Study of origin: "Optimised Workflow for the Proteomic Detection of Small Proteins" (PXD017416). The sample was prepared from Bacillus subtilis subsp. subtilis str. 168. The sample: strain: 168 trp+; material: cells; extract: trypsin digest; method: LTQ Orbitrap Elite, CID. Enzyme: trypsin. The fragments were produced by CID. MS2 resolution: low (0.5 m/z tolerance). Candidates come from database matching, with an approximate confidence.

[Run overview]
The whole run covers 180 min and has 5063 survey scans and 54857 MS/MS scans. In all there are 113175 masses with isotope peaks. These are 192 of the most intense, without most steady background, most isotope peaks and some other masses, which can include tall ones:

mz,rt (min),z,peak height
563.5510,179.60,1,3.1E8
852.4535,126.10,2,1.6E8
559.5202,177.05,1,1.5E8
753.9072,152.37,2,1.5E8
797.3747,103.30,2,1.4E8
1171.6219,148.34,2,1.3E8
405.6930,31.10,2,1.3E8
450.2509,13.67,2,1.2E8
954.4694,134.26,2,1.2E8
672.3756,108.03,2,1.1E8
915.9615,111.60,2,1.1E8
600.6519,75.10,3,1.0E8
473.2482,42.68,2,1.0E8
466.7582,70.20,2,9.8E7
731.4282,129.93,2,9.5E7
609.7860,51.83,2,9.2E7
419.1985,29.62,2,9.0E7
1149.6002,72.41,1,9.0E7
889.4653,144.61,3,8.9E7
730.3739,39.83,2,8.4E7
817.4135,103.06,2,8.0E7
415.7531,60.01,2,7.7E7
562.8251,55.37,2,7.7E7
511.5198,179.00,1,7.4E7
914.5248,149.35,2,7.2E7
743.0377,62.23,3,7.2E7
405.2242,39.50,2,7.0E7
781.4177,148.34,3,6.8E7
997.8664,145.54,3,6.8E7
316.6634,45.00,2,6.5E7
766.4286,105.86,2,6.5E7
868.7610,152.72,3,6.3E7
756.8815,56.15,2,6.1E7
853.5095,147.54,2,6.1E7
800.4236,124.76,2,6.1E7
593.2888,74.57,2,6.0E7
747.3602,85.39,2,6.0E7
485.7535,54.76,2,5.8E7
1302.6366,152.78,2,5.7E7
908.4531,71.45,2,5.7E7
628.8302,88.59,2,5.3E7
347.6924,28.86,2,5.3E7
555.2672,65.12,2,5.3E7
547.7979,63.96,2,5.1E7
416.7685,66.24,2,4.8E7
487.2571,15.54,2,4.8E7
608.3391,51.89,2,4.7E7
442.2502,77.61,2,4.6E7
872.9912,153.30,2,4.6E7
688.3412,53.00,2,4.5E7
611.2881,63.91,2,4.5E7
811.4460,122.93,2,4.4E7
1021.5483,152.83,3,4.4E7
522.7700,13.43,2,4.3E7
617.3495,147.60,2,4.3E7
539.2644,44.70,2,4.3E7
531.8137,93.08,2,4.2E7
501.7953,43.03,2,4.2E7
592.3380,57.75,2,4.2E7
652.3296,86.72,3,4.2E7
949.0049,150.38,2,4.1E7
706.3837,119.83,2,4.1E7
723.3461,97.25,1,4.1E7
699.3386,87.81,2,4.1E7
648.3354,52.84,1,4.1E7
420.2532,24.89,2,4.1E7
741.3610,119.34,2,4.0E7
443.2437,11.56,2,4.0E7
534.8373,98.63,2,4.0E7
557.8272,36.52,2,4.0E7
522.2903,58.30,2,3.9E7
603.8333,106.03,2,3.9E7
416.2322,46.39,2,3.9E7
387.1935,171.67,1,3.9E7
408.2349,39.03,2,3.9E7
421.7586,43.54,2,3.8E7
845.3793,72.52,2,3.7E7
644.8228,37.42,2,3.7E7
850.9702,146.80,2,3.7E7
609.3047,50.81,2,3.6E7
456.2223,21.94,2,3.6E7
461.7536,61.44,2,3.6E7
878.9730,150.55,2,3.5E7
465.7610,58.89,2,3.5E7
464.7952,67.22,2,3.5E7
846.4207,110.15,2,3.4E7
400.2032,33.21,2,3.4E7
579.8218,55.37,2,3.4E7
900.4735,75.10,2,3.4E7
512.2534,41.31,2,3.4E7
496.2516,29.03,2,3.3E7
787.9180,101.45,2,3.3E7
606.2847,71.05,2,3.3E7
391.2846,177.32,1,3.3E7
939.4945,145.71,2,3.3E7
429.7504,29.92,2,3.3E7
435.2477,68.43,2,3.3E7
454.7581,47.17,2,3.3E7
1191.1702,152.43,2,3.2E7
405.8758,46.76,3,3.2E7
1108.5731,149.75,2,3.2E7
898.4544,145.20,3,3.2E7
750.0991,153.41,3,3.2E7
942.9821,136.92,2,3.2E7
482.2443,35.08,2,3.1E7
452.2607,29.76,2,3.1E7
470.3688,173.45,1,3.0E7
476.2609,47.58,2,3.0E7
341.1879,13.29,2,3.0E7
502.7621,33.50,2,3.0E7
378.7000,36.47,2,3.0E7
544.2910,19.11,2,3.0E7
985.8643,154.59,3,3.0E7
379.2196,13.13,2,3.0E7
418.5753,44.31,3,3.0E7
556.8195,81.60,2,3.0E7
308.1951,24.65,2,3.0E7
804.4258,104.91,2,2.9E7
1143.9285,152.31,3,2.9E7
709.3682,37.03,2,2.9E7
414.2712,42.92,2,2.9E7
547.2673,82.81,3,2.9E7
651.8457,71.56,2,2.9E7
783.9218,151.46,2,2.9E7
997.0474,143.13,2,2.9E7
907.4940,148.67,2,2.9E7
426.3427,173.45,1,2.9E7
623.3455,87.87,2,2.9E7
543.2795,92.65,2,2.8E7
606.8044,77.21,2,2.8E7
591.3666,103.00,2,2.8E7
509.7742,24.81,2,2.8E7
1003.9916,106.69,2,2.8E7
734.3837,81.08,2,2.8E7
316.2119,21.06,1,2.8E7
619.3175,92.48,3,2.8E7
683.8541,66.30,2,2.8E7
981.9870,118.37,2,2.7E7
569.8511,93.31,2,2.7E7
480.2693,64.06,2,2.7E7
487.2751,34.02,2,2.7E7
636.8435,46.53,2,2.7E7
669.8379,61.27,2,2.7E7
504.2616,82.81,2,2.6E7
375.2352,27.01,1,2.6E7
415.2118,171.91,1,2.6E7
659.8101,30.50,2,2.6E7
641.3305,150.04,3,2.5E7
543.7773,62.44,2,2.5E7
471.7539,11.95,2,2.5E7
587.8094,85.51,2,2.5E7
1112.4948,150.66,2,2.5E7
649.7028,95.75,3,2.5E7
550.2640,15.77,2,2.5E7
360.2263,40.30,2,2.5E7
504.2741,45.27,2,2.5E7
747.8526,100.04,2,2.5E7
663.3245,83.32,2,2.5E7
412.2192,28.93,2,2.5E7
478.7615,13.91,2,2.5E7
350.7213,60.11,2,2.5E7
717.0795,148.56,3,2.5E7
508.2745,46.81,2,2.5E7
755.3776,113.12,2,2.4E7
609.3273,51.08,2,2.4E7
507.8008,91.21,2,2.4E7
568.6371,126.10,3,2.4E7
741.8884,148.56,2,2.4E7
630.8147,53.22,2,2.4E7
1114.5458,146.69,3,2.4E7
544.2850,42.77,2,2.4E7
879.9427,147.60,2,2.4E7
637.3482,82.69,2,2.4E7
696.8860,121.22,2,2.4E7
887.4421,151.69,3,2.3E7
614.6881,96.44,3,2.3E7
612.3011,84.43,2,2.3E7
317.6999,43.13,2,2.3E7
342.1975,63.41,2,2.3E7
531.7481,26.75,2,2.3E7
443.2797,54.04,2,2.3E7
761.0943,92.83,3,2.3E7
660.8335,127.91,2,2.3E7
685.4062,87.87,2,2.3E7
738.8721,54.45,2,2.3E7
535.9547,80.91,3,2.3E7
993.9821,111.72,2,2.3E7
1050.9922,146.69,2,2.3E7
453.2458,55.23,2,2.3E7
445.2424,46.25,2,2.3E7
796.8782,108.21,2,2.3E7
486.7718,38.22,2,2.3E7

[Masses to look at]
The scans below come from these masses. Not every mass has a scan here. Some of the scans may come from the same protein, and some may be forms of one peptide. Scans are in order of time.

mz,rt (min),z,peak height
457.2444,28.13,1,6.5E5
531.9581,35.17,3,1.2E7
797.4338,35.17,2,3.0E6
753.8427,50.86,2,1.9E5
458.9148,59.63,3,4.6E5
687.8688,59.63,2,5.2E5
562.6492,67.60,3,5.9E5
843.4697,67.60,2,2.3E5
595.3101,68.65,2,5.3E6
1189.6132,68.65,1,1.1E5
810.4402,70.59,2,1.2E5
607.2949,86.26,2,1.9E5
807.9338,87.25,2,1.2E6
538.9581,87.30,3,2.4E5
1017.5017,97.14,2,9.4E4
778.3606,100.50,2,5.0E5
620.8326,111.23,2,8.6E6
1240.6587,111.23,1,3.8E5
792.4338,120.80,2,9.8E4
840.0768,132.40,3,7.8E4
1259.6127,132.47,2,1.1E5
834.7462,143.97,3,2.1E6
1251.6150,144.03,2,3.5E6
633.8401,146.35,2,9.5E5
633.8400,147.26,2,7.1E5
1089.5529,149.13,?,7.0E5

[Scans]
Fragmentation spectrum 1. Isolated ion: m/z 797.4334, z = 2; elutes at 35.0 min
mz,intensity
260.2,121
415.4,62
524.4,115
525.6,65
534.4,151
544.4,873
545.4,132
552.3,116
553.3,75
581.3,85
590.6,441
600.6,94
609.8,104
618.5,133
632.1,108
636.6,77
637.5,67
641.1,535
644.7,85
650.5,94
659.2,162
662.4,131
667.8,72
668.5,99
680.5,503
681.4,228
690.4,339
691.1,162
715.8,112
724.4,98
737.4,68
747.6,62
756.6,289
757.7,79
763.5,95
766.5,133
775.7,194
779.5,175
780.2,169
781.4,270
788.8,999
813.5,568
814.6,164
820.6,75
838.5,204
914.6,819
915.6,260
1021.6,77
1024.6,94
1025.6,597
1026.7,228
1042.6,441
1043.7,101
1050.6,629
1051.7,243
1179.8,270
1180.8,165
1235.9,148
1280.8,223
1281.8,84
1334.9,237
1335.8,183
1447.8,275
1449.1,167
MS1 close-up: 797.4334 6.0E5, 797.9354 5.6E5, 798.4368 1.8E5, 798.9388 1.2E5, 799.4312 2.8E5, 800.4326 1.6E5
Ion assignments:
260.2	y2 +IK
544.4	y5 +GQV
756.6	y7 +PD
813.5	y8 +G
914.6	y9 +T
1042.6	y10 +Q
1179.8	y11 +H
590.6	y11++
1280.8	y12 +T
641.1	y12++
690.4	y13++ +V
415.4	b4
552.3	b5 +H
680.5	b6 +Q
781.4	b7 +T
838.5	b8 +G
1050.6	b10 +PD
618.5	b12++ +GQ
1334.9	b13 +V
667.8	b13++
1447.8	b14 +I
724.4	b14++
1024.6	y10-H2O
1025.6	y10-NH3
632.1	y12-H2O++
534.4	b5-H2O
662.4	b6-H2O
763.5	b7-H2O
820.6	b8-H2O
524.4	a5
788.8	parent-H2O++
545.4	y5 iso1
681.4	b6 iso1
757.7	y7 iso1
814.6	y8 iso1
915.6	y9 iso1
1026.7	y10-NH3 iso1
1043.7	y10 iso1
1051.7	b10 iso1
1180.8	y11 iso1
1281.8	y12 iso1
1335.8	b13 iso1
Peptide call: TLVTHQTGPDGQVIK [99%]
Protein: Succinate--CoA ligase [ADP-forming] subunit beta (sucC, P80886)

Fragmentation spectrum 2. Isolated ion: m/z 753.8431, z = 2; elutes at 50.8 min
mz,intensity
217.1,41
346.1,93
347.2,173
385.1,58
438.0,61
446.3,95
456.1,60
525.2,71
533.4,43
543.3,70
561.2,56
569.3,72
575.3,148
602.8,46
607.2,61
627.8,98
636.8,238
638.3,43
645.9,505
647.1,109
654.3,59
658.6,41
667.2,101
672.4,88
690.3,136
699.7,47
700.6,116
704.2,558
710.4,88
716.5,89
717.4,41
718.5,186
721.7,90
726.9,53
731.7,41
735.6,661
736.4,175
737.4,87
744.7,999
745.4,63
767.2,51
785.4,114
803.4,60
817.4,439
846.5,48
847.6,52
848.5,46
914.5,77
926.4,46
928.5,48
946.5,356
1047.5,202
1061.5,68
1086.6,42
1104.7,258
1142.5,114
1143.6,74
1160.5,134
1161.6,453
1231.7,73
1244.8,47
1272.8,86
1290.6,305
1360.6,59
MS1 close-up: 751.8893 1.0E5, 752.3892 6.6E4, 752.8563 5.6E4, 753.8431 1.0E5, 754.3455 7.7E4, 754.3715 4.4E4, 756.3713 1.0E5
Ion assignments:
347.2	y3 +AEK
446.3	y4 +V
575.3	y5 +E
704.2	y6 +E
817.4	y7 +I
946.5	y8 +E
1047.5	y9 +T
1104.7	y10 +G
1161.6	y11 +G
1290.6	y12 +E
645.9	y12++
710.4	y13++ +E
217.1	b2 +SE
346.1	b3 +E
561.2	b6 +GGT
690.3	b7 +E
803.4	b8 +I
1061.5	b10 +EE
1160.5	b11 +V
1231.7	b12 +A
1360.6	b13 +E
928.5	y8-H2O
1086.6	y10-H2O
385.1	b4-H2O
543.3	b6-H2O
672.4	b7-H2O
785.4	b8-H2O
914.5	b9-H2O
1142.5	b11-H2O
533.4	a6
744.7	parent-H2O++
Peptide call: SEEGGTEIEEVAEK [99%]
Protein: Succinate--CoA ligase [ADP-forming] subunit beta (sucC, P80886)

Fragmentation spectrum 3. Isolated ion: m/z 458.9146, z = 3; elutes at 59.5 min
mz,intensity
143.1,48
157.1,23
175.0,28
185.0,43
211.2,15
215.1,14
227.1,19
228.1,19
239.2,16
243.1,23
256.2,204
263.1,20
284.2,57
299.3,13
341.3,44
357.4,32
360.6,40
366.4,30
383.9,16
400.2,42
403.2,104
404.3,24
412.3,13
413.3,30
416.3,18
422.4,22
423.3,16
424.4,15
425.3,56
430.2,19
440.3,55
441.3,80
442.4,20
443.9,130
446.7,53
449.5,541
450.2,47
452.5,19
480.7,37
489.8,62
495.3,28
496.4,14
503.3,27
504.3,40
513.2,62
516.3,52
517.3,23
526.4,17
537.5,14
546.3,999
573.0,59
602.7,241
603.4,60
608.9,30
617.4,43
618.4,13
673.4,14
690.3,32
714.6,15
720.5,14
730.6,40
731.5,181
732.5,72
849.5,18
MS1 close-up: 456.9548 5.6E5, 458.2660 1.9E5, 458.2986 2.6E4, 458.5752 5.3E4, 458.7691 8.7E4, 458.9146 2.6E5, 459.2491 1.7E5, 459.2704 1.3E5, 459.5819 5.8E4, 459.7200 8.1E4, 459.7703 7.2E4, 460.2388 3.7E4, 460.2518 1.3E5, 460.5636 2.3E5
Ion assignments:
503.3	y4
425.3	y7++ +EGC(cam)
489.8	y8++ +E
546.3	y9++ +I
602.7	y10++ +L
284.2	b2 +(cam)-LL
143.1	a1
256.2	a2
Peptide call: (cam)-LLIEEGC(cam)DIKK [85%]; or none of these [15%]
Protein: Succinate--CoA ligase [ADP-forming] subunit beta (sucC, P80886)

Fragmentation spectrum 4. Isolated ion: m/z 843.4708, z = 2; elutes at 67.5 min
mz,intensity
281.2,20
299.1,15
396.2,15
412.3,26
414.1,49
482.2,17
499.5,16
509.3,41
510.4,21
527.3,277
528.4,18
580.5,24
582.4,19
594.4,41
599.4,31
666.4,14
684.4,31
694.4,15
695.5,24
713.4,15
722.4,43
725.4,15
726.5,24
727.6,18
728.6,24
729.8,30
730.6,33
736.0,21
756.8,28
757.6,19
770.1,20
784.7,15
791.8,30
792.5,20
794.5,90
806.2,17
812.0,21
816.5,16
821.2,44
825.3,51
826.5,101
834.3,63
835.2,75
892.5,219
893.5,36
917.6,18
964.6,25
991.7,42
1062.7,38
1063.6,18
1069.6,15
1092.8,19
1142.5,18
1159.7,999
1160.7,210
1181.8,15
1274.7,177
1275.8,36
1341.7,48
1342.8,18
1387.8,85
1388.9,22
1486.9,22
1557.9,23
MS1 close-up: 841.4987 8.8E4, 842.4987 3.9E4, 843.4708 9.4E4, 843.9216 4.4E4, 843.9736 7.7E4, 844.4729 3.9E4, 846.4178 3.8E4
Ion assignments:
594.4	y5
722.4	y6 +Q
892.5	y8 +GL
991.7	y9 +V
1062.7	y10 +A
1159.7	y11 +P
580.5	y11++
1274.7	y12 +D
1387.8	y13 +I
1486.9	y14 +V
1557.9	y15 +A
412.3	b4
527.3	b5 +D
695.5	b7 +PA
794.5	b8 +V
964.6	b10 +GL
281.2	b3-H2O
509.3	b5-H2O
528.4	b5 iso1
893.5	y8 iso1
1063.6	y10 iso1
1160.7	y11 iso1
1275.8	y12 iso1
1388.9	y13 iso1
Peptide call: KAVIDPAVGLQGYQAR [99%]
Protein: Succinate--CoA ligase [ADP-forming] subunit beta (sucC, P80886)

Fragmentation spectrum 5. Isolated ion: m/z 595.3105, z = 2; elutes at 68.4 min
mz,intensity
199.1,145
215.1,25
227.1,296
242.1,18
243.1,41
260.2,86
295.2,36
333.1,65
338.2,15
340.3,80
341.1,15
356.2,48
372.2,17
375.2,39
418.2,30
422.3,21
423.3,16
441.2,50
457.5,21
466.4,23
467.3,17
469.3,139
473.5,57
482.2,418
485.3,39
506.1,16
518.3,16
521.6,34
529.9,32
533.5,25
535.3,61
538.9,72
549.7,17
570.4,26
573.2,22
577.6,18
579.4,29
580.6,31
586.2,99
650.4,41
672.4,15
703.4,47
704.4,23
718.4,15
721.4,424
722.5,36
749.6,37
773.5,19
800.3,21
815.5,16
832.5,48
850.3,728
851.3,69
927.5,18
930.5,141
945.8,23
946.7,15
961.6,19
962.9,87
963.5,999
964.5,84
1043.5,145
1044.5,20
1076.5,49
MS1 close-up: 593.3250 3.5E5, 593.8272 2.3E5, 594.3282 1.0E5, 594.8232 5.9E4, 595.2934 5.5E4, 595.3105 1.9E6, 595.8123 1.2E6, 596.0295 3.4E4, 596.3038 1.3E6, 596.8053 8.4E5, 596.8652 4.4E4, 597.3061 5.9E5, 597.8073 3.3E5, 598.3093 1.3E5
Ion assignments:
260.2	y2 +IK
375.2	y3 +D
535.3	y4 +C(cam)
721.4	y6 +EG
850.3	y7 +E
963.5	y8 +I
482.2	y8++
1076.5	y9 +L
538.9	y9++
227.1	b2 +LL
340.3	b3 +I
469.3	b4 +E
930.5	b8
1043.5	b9 +I
243.1	y2-NH3
703.4	y6-H2O
199.1	a2
570.4	a5
586.2	parent-H2O++
722.5	y6 iso1
851.3	y7 iso1
964.5	y8 iso1
1044.5	b9 iso1
Peptide call: LLIEEGC(cam)DIK [99%]
Protein: Succinate--CoA ligase [ADP-forming] subunit beta (sucC, P80886)

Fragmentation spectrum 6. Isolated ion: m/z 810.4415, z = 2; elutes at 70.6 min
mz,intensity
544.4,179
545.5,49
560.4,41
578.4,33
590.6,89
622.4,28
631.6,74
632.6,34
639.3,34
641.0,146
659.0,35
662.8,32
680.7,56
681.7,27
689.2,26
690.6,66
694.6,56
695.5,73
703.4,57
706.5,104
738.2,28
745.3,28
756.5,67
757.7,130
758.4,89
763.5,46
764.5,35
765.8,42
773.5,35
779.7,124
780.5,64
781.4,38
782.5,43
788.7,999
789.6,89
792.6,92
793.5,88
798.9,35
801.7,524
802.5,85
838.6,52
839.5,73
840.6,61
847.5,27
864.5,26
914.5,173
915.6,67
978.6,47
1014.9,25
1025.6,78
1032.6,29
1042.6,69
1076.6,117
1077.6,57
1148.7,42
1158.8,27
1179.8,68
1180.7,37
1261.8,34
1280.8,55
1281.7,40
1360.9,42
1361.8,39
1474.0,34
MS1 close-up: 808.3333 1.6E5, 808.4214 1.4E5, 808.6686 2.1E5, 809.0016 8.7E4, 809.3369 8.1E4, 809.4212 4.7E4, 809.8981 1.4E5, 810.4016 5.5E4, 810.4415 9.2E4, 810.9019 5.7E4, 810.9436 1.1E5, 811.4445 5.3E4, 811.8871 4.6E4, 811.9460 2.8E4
Against scan 1, this peptide measures about 26.02 Da heavier. Shared peaks include scan 1's y5, y7, y9, y10, y11, y11++, y12 and y12++. Shifted by that mass: that scan's b5 to 578.4, b6 to 706.5, b8 to 864.5, b10 to 1076.6, b14 to 1474.0.
Ion assignments:
544.4	y5
756.5	y7 +PD
914.5	y9 +TG
1042.6	y10 +Q
1179.8	y11 +H
590.6	y11++
1280.8	y12 +T
641.0	y12++
578.4	b5
706.5	b6 +Q
864.5	b8 +TG
1076.6	b10 +PD
1261.8	b12 +GQ
1474.0	b14 +VI
1025.6	y10-NH3
560.4	b5-H2O
847.5	b8-NH3
801.7	parent-H2O++
545.5	y5 iso1
915.6	y9 iso1
1077.6	b10 iso1
1180.7	y11 iso1
1281.7	y12 iso1
Peptide call: (+26)-TLVTHQTGPDGQVIK [80%]; or none of these [20%]
Protein: Succinate--CoA ligase [ADP-forming] subunit beta (sucC, P80886), if the peptide is right

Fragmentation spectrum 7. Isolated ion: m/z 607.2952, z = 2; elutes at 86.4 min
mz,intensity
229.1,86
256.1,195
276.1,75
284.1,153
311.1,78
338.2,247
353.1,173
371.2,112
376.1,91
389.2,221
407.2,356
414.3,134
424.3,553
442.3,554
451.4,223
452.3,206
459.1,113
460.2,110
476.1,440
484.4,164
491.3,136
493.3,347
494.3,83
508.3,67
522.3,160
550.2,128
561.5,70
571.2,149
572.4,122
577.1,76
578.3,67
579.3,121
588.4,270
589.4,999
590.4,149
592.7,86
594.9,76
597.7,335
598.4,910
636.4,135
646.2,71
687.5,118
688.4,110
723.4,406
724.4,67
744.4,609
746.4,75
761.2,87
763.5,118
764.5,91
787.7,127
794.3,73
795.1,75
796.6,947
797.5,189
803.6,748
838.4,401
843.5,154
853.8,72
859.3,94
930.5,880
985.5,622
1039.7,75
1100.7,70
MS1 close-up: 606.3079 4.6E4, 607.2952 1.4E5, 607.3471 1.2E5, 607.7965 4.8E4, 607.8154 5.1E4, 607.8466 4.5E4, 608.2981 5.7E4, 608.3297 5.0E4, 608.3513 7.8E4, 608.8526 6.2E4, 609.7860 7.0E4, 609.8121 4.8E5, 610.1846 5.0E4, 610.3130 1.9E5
Ion assignments:
338.2	y2 +YR
451.4	y3 +L
522.3	y4 +A
636.4	y5 +N
723.4	y6 +S
838.4	y7 +D
985.5	y8 +F
493.3	y8++
1100.7	y9 +N(deam)
229.1	b2 +LN(deam)
376.1	b3 +F
491.3	b4 +D
578.3	b5 +S
1039.7	b9
746.4	b7-NH3
598.4	parent-H2O++
724.4	y6 iso1
Peptide call: LN(deam)FDSNALYR [90%]
Protein: Succinate--CoA ligase [ADP-forming] subunit beta (sucC, P80886)

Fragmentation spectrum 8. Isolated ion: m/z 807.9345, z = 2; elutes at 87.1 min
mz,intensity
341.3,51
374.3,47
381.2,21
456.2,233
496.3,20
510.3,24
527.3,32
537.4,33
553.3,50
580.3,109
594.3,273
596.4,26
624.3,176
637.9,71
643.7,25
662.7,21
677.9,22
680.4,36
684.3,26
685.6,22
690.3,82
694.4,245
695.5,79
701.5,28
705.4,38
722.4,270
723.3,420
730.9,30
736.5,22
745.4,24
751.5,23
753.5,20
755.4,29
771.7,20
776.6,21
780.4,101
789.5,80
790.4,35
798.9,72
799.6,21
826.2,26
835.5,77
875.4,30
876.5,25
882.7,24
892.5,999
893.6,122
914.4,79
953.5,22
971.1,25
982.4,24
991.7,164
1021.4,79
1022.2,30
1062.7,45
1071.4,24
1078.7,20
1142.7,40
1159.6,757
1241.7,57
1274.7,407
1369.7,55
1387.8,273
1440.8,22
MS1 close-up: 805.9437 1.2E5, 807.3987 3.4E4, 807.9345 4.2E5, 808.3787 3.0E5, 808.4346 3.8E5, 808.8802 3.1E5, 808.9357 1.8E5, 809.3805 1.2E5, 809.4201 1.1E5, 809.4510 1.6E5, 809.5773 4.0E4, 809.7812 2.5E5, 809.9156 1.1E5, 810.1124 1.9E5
Relative to scan 4, the neutral mass is about 71.07 Da lighter. The peaks in common include that scan's y6, y8, y9, y10, y11, y11++, y12 and y13. Shifted by that mass: scan 4's b4 to 341.3 (b3 here), b5 to 456.2 (b4 here), b7 to 624.3 (b6 here), b8 to 723.3 (b7 here), b10 to 893.6 (b9 here).
Ion assignments:
374.3	y3 +QAR
537.4	y4 +Y
594.3	y5 +G
722.4	y6 +Q
835.5	y7 +L
892.5	y8 +G
991.7	y9 +V
496.3	y9++
1062.7	y10 +A
1159.6	y11 +P
580.3	y11++
1274.7	y12 +D
637.9	y12++
1387.8	y13 +I
694.4	y13++
341.3	b3 +(cam)-AVI
456.2	b4 +D
553.3	b5 +P
624.3	b6 +A
723.3	b7 +V
780.4	b8 +G
893.6	b9 +L
1078.7	b11 +QG
1241.7	b12 +Y
1440.8	b14 +QA
1142.7	y11-NH3
596.4	a6
Peptide call: (cam)-AVIDPAVGLQGYQAR [75%]; or none of these [25%]
Protein: Succinate--CoA ligase [ADP-forming] subunit beta (sucC, P80886), if the peptide is right

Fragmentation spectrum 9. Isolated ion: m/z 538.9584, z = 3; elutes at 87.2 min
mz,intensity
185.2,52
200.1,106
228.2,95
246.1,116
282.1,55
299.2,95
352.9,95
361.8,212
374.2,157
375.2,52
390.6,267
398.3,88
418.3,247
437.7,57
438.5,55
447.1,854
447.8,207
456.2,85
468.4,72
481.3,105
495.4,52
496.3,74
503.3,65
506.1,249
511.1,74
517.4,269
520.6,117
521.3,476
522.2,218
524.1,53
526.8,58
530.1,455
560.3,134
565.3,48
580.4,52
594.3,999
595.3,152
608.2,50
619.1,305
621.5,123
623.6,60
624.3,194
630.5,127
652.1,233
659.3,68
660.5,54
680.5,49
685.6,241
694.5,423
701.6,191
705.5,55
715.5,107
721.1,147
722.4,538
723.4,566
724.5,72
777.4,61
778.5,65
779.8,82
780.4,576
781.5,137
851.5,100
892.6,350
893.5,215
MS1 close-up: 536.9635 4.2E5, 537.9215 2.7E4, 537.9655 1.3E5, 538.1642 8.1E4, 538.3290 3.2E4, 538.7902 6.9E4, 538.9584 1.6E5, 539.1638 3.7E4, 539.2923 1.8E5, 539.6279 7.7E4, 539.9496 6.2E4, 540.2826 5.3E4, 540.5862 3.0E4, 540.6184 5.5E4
Relative to scan 4, this peptide measures about 71.07 Da lighter. Shared peaks include that scan's y5, y6, y8 and y11++. Shifted by that mass: scan 4's b5 to 456.2 (b4 here), b7 to 624.3 (b6 here), b8 to 723.4 (b7 here).
Ion assignments:
246.1	y2 +AR
374.2	y3 +Q
594.3	y5 +GY
722.4	y6 +Q
361.8	y6++
418.3	y7++ +L
892.6	y8 +G
496.3	y9++ +V
580.4	y11++ +PA
694.5	y13++ +ID
228.2	b2 +(cam)-AV
456.2	b4 +ID
624.3	b6 +PA
723.4	b7 +V
780.4	b8 +G
390.6	b8++
621.5	b12++
721.1	b14++ +QA
200.1	a2
447.1	y8++ or b9++
685.6	b13++ or y13-H2O++
375.2	y3 iso1
595.3	y5 iso1
724.5	b7 iso1
781.5	b8 iso1
Peptide call: (cam)-AVIDPAVGLQGYQAR [65%]; or none of these [35%]
Protein: Succinate--CoA ligase [ADP-forming] subunit beta (sucC, P80886), if the peptide is right

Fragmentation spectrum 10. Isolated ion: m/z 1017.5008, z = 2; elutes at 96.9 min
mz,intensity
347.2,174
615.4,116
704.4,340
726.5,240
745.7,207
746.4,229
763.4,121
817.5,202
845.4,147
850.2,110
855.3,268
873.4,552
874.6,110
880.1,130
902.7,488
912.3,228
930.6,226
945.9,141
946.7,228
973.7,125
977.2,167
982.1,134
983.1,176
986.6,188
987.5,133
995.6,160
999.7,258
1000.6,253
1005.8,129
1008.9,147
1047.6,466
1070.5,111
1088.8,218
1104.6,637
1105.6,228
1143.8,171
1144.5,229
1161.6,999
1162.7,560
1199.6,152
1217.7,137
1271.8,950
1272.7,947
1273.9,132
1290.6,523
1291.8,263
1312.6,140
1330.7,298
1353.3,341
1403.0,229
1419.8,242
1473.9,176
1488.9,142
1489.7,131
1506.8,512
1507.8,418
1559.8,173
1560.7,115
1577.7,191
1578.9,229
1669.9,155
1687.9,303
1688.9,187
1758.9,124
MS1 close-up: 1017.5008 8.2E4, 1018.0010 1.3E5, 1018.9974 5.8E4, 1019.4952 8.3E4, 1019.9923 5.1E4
Compared with scan 2, this peptide measures about 527.32 Da heavier. Shared peaks include scan 2's y3, y6, y7, y8, y9, y10, y11 and y12. Shifted by that mass: that scan's b3 to 873.4 (b8 here), b7 to 1217.7 (b12 here), b8 to 1330.7 (b13 here), b11 to 1687.9 (b16 here), b12 to 1758.9 (b17 here).
Ion assignments:
347.2	y3 +AEK
704.4	y6 +EEV
817.5	y7 +I
946.7	y8 +E
1047.6	y9 +T
1104.6	y10 +G
1161.6	y11 +G
1290.6	y12 +E
1419.8	y13 +E
1506.8	y14 +S
1577.7	y15 +A
615.4	b6
873.4	b8 +EE
930.6	b9 +G
1217.7	b12 +GTE
1330.7	b13 +I
1687.9	b16 +EEV
1758.9	b17 +A
1144.5	y11-NH3
1559.8	y15-H2O
902.7	y17-H2O++
726.5	b7-H2O
1070.5	b11-H2O
1199.6	b12-H2O
1312.6	b13-H2O
1669.9	b16-H2O
845.4	a8
1008.9	parent-H2O++
874.6	b8 iso1
1105.6	y10 iso1
1162.7	y11 iso1
1291.8	y12 iso1
1507.8	y14 iso1
1688.9	b16 iso1
Peptide call: IVLMASEEGGTEIEEVAEK [99%]
Protein: Succinate--CoA ligase [ADP-forming] subunit beta (sucC, P80886)

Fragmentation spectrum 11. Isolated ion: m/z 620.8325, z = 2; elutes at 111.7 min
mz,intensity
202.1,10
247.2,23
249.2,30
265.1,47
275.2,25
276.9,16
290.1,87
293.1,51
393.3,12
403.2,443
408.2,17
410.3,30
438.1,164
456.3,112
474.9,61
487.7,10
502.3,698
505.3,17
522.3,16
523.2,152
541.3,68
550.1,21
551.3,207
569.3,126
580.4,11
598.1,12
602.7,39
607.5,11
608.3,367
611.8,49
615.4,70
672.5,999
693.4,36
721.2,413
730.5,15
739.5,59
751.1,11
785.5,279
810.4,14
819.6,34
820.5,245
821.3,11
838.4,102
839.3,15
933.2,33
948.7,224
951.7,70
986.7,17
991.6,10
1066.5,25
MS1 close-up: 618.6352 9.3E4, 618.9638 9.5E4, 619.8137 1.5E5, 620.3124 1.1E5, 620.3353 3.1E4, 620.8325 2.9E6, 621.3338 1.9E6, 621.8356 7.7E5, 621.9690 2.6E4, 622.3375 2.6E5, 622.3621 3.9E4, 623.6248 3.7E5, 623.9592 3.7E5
Ion assignments:
290.1	y2 +DR
403.2	y3 +L
502.3	y4 +V
615.4	y5 +L
672.5	y6 +G
785.5	y7 +I
948.7	y8 +Y
474.9	y8++
293.1	b2 +EY
456.3	b3 +Y
569.3	b4 +I
739.5	b6 +GL
838.4	b7 +V
951.7	b8 +L
1066.5	b9 +D
275.2	b2-H2O
438.1	b3-H2O
551.3	b4-H2O
608.3	b5-H2O
820.5	b7-H2O
265.1	a2
541.3	a4
611.8	parent-H2O++
821.3	b7-H2O iso1
839.3	b7 iso1
Peptide call: EYYIGLVLDR [99%]
Protein: Succinate--CoA ligase [ADP-forming] subunit beta (sucC, P80886)

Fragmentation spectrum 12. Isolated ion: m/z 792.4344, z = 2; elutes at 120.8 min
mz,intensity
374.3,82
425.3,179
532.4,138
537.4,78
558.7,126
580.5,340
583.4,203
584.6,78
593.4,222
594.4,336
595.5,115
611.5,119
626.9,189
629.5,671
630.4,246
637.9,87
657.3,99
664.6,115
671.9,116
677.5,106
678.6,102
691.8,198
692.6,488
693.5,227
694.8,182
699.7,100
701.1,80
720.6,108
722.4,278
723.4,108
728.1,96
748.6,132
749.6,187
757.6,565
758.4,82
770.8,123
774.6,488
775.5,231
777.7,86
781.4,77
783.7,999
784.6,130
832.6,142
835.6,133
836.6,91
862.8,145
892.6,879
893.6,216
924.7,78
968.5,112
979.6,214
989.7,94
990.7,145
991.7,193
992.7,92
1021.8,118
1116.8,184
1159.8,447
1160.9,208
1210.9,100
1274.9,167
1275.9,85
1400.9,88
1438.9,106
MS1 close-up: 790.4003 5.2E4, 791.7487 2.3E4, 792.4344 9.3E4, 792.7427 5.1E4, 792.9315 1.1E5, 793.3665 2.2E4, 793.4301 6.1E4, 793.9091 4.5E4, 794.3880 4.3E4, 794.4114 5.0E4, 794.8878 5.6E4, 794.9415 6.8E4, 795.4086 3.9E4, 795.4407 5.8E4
Compared with scan 4, the neutral mass is about 102.07 Da lighter. Recurring here: that scan's y5, y6, y8, y9, y11, y11++ and y12. Moved by the same mass: scan 4's b5 to 425.3 (b4 here), b7 to 593.4 (b6 here), b8 to 692.6 (b7 here), b10 to 862.8 (b9 here).
Ion assignments:
374.3	y3 +QAR
537.4	y4 +Y
594.4	y5 +G
722.4	y6 +Q
835.6	y7 +L
892.6	y8 +G
991.7	y9 +V
1159.8	y11 +PA
580.5	y11++
1274.9	y12 +D
694.8	y13++ +I
425.3	b4
593.4	b6 +PA
692.6	b7 +V
749.6	b8 +G
862.8	b9 +L
990.7	b10 +Q
1210.9	b12 +GY
783.7	parent-H2O++
595.5	y5 iso1
693.5	b7 iso1
723.4	y6 iso1
836.6	y7 iso1
893.6	y8 iso1
992.7	y9 iso1
1160.9	y11 iso1
1275.9	y12 iso1
Peptide call: (+26)-AVIDPAVGLQGYQAR [90%]
Protein: Succinate--CoA ligase [ADP-forming] subunit beta (sucC, P80886)

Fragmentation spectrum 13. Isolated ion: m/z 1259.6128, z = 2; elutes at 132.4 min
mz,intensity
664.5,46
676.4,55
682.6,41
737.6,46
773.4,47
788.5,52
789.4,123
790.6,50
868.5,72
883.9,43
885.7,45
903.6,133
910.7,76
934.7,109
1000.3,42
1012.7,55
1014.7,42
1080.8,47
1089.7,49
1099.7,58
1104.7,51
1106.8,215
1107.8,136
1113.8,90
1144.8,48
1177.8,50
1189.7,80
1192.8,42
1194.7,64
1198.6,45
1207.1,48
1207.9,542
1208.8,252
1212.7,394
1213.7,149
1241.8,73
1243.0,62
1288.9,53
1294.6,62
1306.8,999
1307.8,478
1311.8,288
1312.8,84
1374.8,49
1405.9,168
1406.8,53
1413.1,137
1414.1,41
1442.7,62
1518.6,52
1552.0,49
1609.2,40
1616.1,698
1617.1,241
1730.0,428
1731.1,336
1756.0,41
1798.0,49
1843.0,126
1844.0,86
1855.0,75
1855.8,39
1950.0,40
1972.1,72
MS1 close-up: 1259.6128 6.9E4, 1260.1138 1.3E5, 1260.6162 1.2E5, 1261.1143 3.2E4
Ion assignments:
664.5	y6
934.7	y9 +GNV
1106.8	y11 +GD
1207.9	y12 +T
1306.8	y13 +V
1405.9	y14 +V
1616.1	y16 +PL
1730.0	y17 +N
1843.0	y18 +I
1972.1	y19 +E
676.4	b6
789.4	b7 +I
903.6	b8 +N
1113.8	b10 +PL
1212.7	b11 +V
1311.8	b12 +V
1413.1	b13 +T
1756.0	b17
1855.0	b18 +V
1089.7	y11-NH3
1189.7	y12-H2O
1288.9	y13-H2O
885.7	b8-H2O
1194.7	b11-H2O
790.6	b7 iso1
1107.8	y11 iso1
1208.8	y12 iso1
1213.7	b11 iso1
1307.8	y13 iso1
1312.8	b12 iso1
1406.8	y14 iso1
1414.1	b13 iso1
1617.1	y16 iso1
1731.1	y17 iso1
1844.0	y18 iso1
1855.8	b18 iso1
Peptide call: DC(cam)SIAEINPLVVTGDGNVM(ox)ALDAK [99%]
Protein: Succinate--CoA ligase [ADP-forming] subunit beta (sucC, P80886)

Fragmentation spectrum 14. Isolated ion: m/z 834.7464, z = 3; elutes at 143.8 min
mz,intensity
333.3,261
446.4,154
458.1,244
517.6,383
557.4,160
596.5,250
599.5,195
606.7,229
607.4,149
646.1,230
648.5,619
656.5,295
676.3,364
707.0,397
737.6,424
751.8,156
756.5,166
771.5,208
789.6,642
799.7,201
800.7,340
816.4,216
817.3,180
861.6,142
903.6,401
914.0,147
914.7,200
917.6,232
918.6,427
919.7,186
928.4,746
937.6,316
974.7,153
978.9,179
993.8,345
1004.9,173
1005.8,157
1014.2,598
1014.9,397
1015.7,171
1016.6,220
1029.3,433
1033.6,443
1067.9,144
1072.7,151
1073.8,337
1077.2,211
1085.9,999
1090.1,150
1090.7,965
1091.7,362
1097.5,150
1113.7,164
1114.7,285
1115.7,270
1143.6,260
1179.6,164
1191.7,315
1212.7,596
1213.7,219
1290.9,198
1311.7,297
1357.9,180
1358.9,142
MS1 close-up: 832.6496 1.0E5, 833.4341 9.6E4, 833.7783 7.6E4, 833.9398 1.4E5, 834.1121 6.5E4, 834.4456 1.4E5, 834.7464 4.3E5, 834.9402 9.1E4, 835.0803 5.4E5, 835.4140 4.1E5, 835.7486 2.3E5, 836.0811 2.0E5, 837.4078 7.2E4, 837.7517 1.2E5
Against scan 13, this peptide measures about 15.99 Da lighter. Recurring here: scan 13's b6, b7, b8, b10, b11 and b12. Moved by the same mass: scan 13's y6 to 648.5, y9 to 918.6, y11 to 1090.7, y12 to 1191.7, y13 to 1290.9.
Ion assignments:
333.3	y3 +DAK
446.4	y4 +L
648.5	y6 +MA
861.6	y8 +NV
918.6	y9 +G
1033.6	y10 +D
1090.7	y11 +G
1191.7	y12 +T
596.5	y12++
1290.9	y13 +V
646.1	y13++
800.7	y16++ +PLV
978.9	y19++ +EIN
1014.2	y20++ +A
676.3	b6
789.6	b7 +I
903.6	b8 +N
1113.7	b10 +PL
1212.7	b11 +V
1311.7	b12 +V
656.5	b12++
707.0	b13++ +T
928.4	b18++
993.8	b19++ +M
1029.3	b20++ +A
1085.9	b21++ +L
1015.7	y10-H2O
1016.6	y10-NH3
1072.7	y11-H2O
771.5	b7-H2O
517.6	y5 or y10++
919.7	y9 iso1
1091.7	y11 iso1
1213.7	b11 iso1
Peptide call: DC(cam)SIAEINPLVVTGDGNVMALDAK [99%]
Protein: Succinate--CoA ligase [ADP-forming] subunit beta (sucC, P80886)

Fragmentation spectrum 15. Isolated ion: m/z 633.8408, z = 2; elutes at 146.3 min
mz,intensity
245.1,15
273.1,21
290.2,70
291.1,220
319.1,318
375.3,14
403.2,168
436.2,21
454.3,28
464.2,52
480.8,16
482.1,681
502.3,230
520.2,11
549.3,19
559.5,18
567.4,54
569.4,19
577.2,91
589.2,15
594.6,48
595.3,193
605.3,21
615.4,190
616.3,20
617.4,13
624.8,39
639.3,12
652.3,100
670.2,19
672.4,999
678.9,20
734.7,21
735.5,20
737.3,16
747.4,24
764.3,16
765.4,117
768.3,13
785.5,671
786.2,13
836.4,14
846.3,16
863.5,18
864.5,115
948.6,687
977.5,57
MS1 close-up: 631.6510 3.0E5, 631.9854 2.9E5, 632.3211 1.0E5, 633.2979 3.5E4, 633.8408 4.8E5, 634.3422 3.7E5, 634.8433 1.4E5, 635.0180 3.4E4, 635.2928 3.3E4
Compared with scan 11, the neutral mass is about 26.02 Da heavier. The peaks in common include scan 11's y2, y3, y4, y5, y6, y7 and y8. Moved by the same mass: scan 11's b2 to 319.1, b3 to 482.1, b4 to 595.3, b6 to 765.4, b7 to 864.5.
Ion assignments:
290.2	y2 +DR
403.2	y3 +L
502.3	y4 +V
615.4	y5 +L
672.4	y6 +G
785.5	y7 +I
948.6	y8 +Y
319.1	b2 +(+26)-EY
482.1	b3 +Y
595.3	b4 +I
652.3	b5 +G
765.4	b6 +L
864.5	b7 +V
977.5	b8 +L
273.1	y2-NH3
464.2	b3-H2O
577.2	b4-H2O
747.4	b6-H2O
291.1	a2
454.3	a3
567.4	a4
624.8	parent-H2O++
616.3	y5 iso1
Peptide call: (+26)-EYYIGLVLDR [80%]; or none of these [20%]
Protein: Succinate--CoA ligase [ADP-forming] subunit beta (sucC, P80886), if the peptide is right

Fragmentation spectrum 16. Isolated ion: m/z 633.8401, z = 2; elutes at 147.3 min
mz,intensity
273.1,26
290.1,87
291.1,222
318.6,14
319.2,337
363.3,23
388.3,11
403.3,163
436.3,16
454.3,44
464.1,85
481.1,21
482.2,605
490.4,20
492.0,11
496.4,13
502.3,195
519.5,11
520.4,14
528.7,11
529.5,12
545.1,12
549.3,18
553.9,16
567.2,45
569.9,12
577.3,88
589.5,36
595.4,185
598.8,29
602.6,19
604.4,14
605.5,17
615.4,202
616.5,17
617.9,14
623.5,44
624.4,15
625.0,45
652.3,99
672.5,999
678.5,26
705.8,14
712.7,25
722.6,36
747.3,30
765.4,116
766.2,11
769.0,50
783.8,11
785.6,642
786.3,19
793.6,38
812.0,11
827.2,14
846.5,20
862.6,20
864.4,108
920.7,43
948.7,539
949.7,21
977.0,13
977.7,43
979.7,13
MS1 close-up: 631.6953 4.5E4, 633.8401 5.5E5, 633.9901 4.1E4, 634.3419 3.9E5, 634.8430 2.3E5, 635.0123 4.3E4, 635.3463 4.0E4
Compared with scan 11, the neutral mass is about 26.02 Da heavier. Recurring here: that scan's y2, y3, y4, y5, y6, y7 and y8. Shifted by that mass: that scan's b2 to 319.2, b3 to 482.2, b4 to 595.4, b6 to 765.4, b7 to 864.4.
Ion assignments:
290.1	y2 +DR
403.3	y3 +L
502.3	y4 +V
615.4	y5 +L
672.5	y6 +G
785.6	y7 +I
948.7	y8 +Y
319.2	b2 +(+26)-EY
482.2	b3 +Y
595.4	b4 +I
652.3	b5 +G
765.4	b6 +L
864.4	b7 +V
977.7	b8 +L
273.1	y2-NH3
577.3	b4-H2O
747.3	b6-H2O
291.1	a2
454.3	a3
625.0	parent-H2O++
616.5	y5 iso1
Peptide call: (+26)-EYYIGLVLDR [85%]; or none of these [15%]
Protein: Succinate--CoA ligase [ADP-forming] subunit beta (sucC, P80886)

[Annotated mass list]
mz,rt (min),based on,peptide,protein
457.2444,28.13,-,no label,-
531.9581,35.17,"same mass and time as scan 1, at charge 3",TLVTHQTGPDGQVIK,sucC
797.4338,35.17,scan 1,TLVTHQTGPDGQVIK,sucC
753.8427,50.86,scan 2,SEEGGTEIEEVAEK,sucC
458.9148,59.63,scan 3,(cam)-LLIEEGC(cam)DIKK,sucC
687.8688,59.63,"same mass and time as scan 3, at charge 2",(cam)-LLIEEGC(cam)DIKK,sucC
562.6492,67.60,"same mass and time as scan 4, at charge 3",KAVIDPAVGLQGYQAR,sucC
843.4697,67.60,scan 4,KAVIDPAVGLQGYQAR,sucC
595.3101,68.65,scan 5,LLIEEGC(cam)DIK,sucC
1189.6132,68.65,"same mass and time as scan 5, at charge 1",LLIEEGC(cam)DIK,sucC
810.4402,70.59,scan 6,(+26)-TLVTHQTGPDGQVIK (uncertain),"sucC, if the peptide is right"
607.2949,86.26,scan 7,LN(deam)FDSNALYR,sucC
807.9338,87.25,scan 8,(cam)-AVIDPAVGLQGYQAR (uncertain),"sucC, if the peptide is right"
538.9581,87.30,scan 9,(cam)-AVIDPAVGLQGYQAR (uncertain),"sucC, if the peptide is right"
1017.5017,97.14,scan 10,IVLMASEEGGTEIEEVAEK,sucC
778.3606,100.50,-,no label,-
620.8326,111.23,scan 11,EYYIGLVLDR,sucC
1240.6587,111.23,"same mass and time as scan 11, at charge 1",EYYIGLVLDR,sucC
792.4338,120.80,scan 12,(+26)-AVIDPAVGLQGYQAR,sucC
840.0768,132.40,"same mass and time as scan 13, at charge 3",DC(cam)SIAEINPLVVTGDGNVM(ox)ALDAK,sucC
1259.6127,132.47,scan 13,DC(cam)SIAEINPLVVTGDGNVM(ox)ALDAK,sucC
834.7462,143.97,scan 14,DC(cam)SIAEINPLVVTGDGNVMALDAK,sucC
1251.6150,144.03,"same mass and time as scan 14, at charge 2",DC(cam)SIAEINPLVVTGDGNVMALDAK,sucC
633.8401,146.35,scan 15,(+26)-EYYIGLVLDR (uncertain),"sucC, if the peptide is right"
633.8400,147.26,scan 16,(+26)-EYYIGLVLDR,sucC
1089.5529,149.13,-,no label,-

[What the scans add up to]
- Scans 1, 2, 3, 4, 5, 7, 10, 11, 12, 13, 14 and 16: 10 peptides of Succinate--CoA ligase [ADP-forming] subunit beta (sucC, P80886). These scans cover residues 80-94, 96-116, 121-139, 146-161 and 192-225 of its 385 residues. Scans 6, 8, 9 and 15 may belong here too.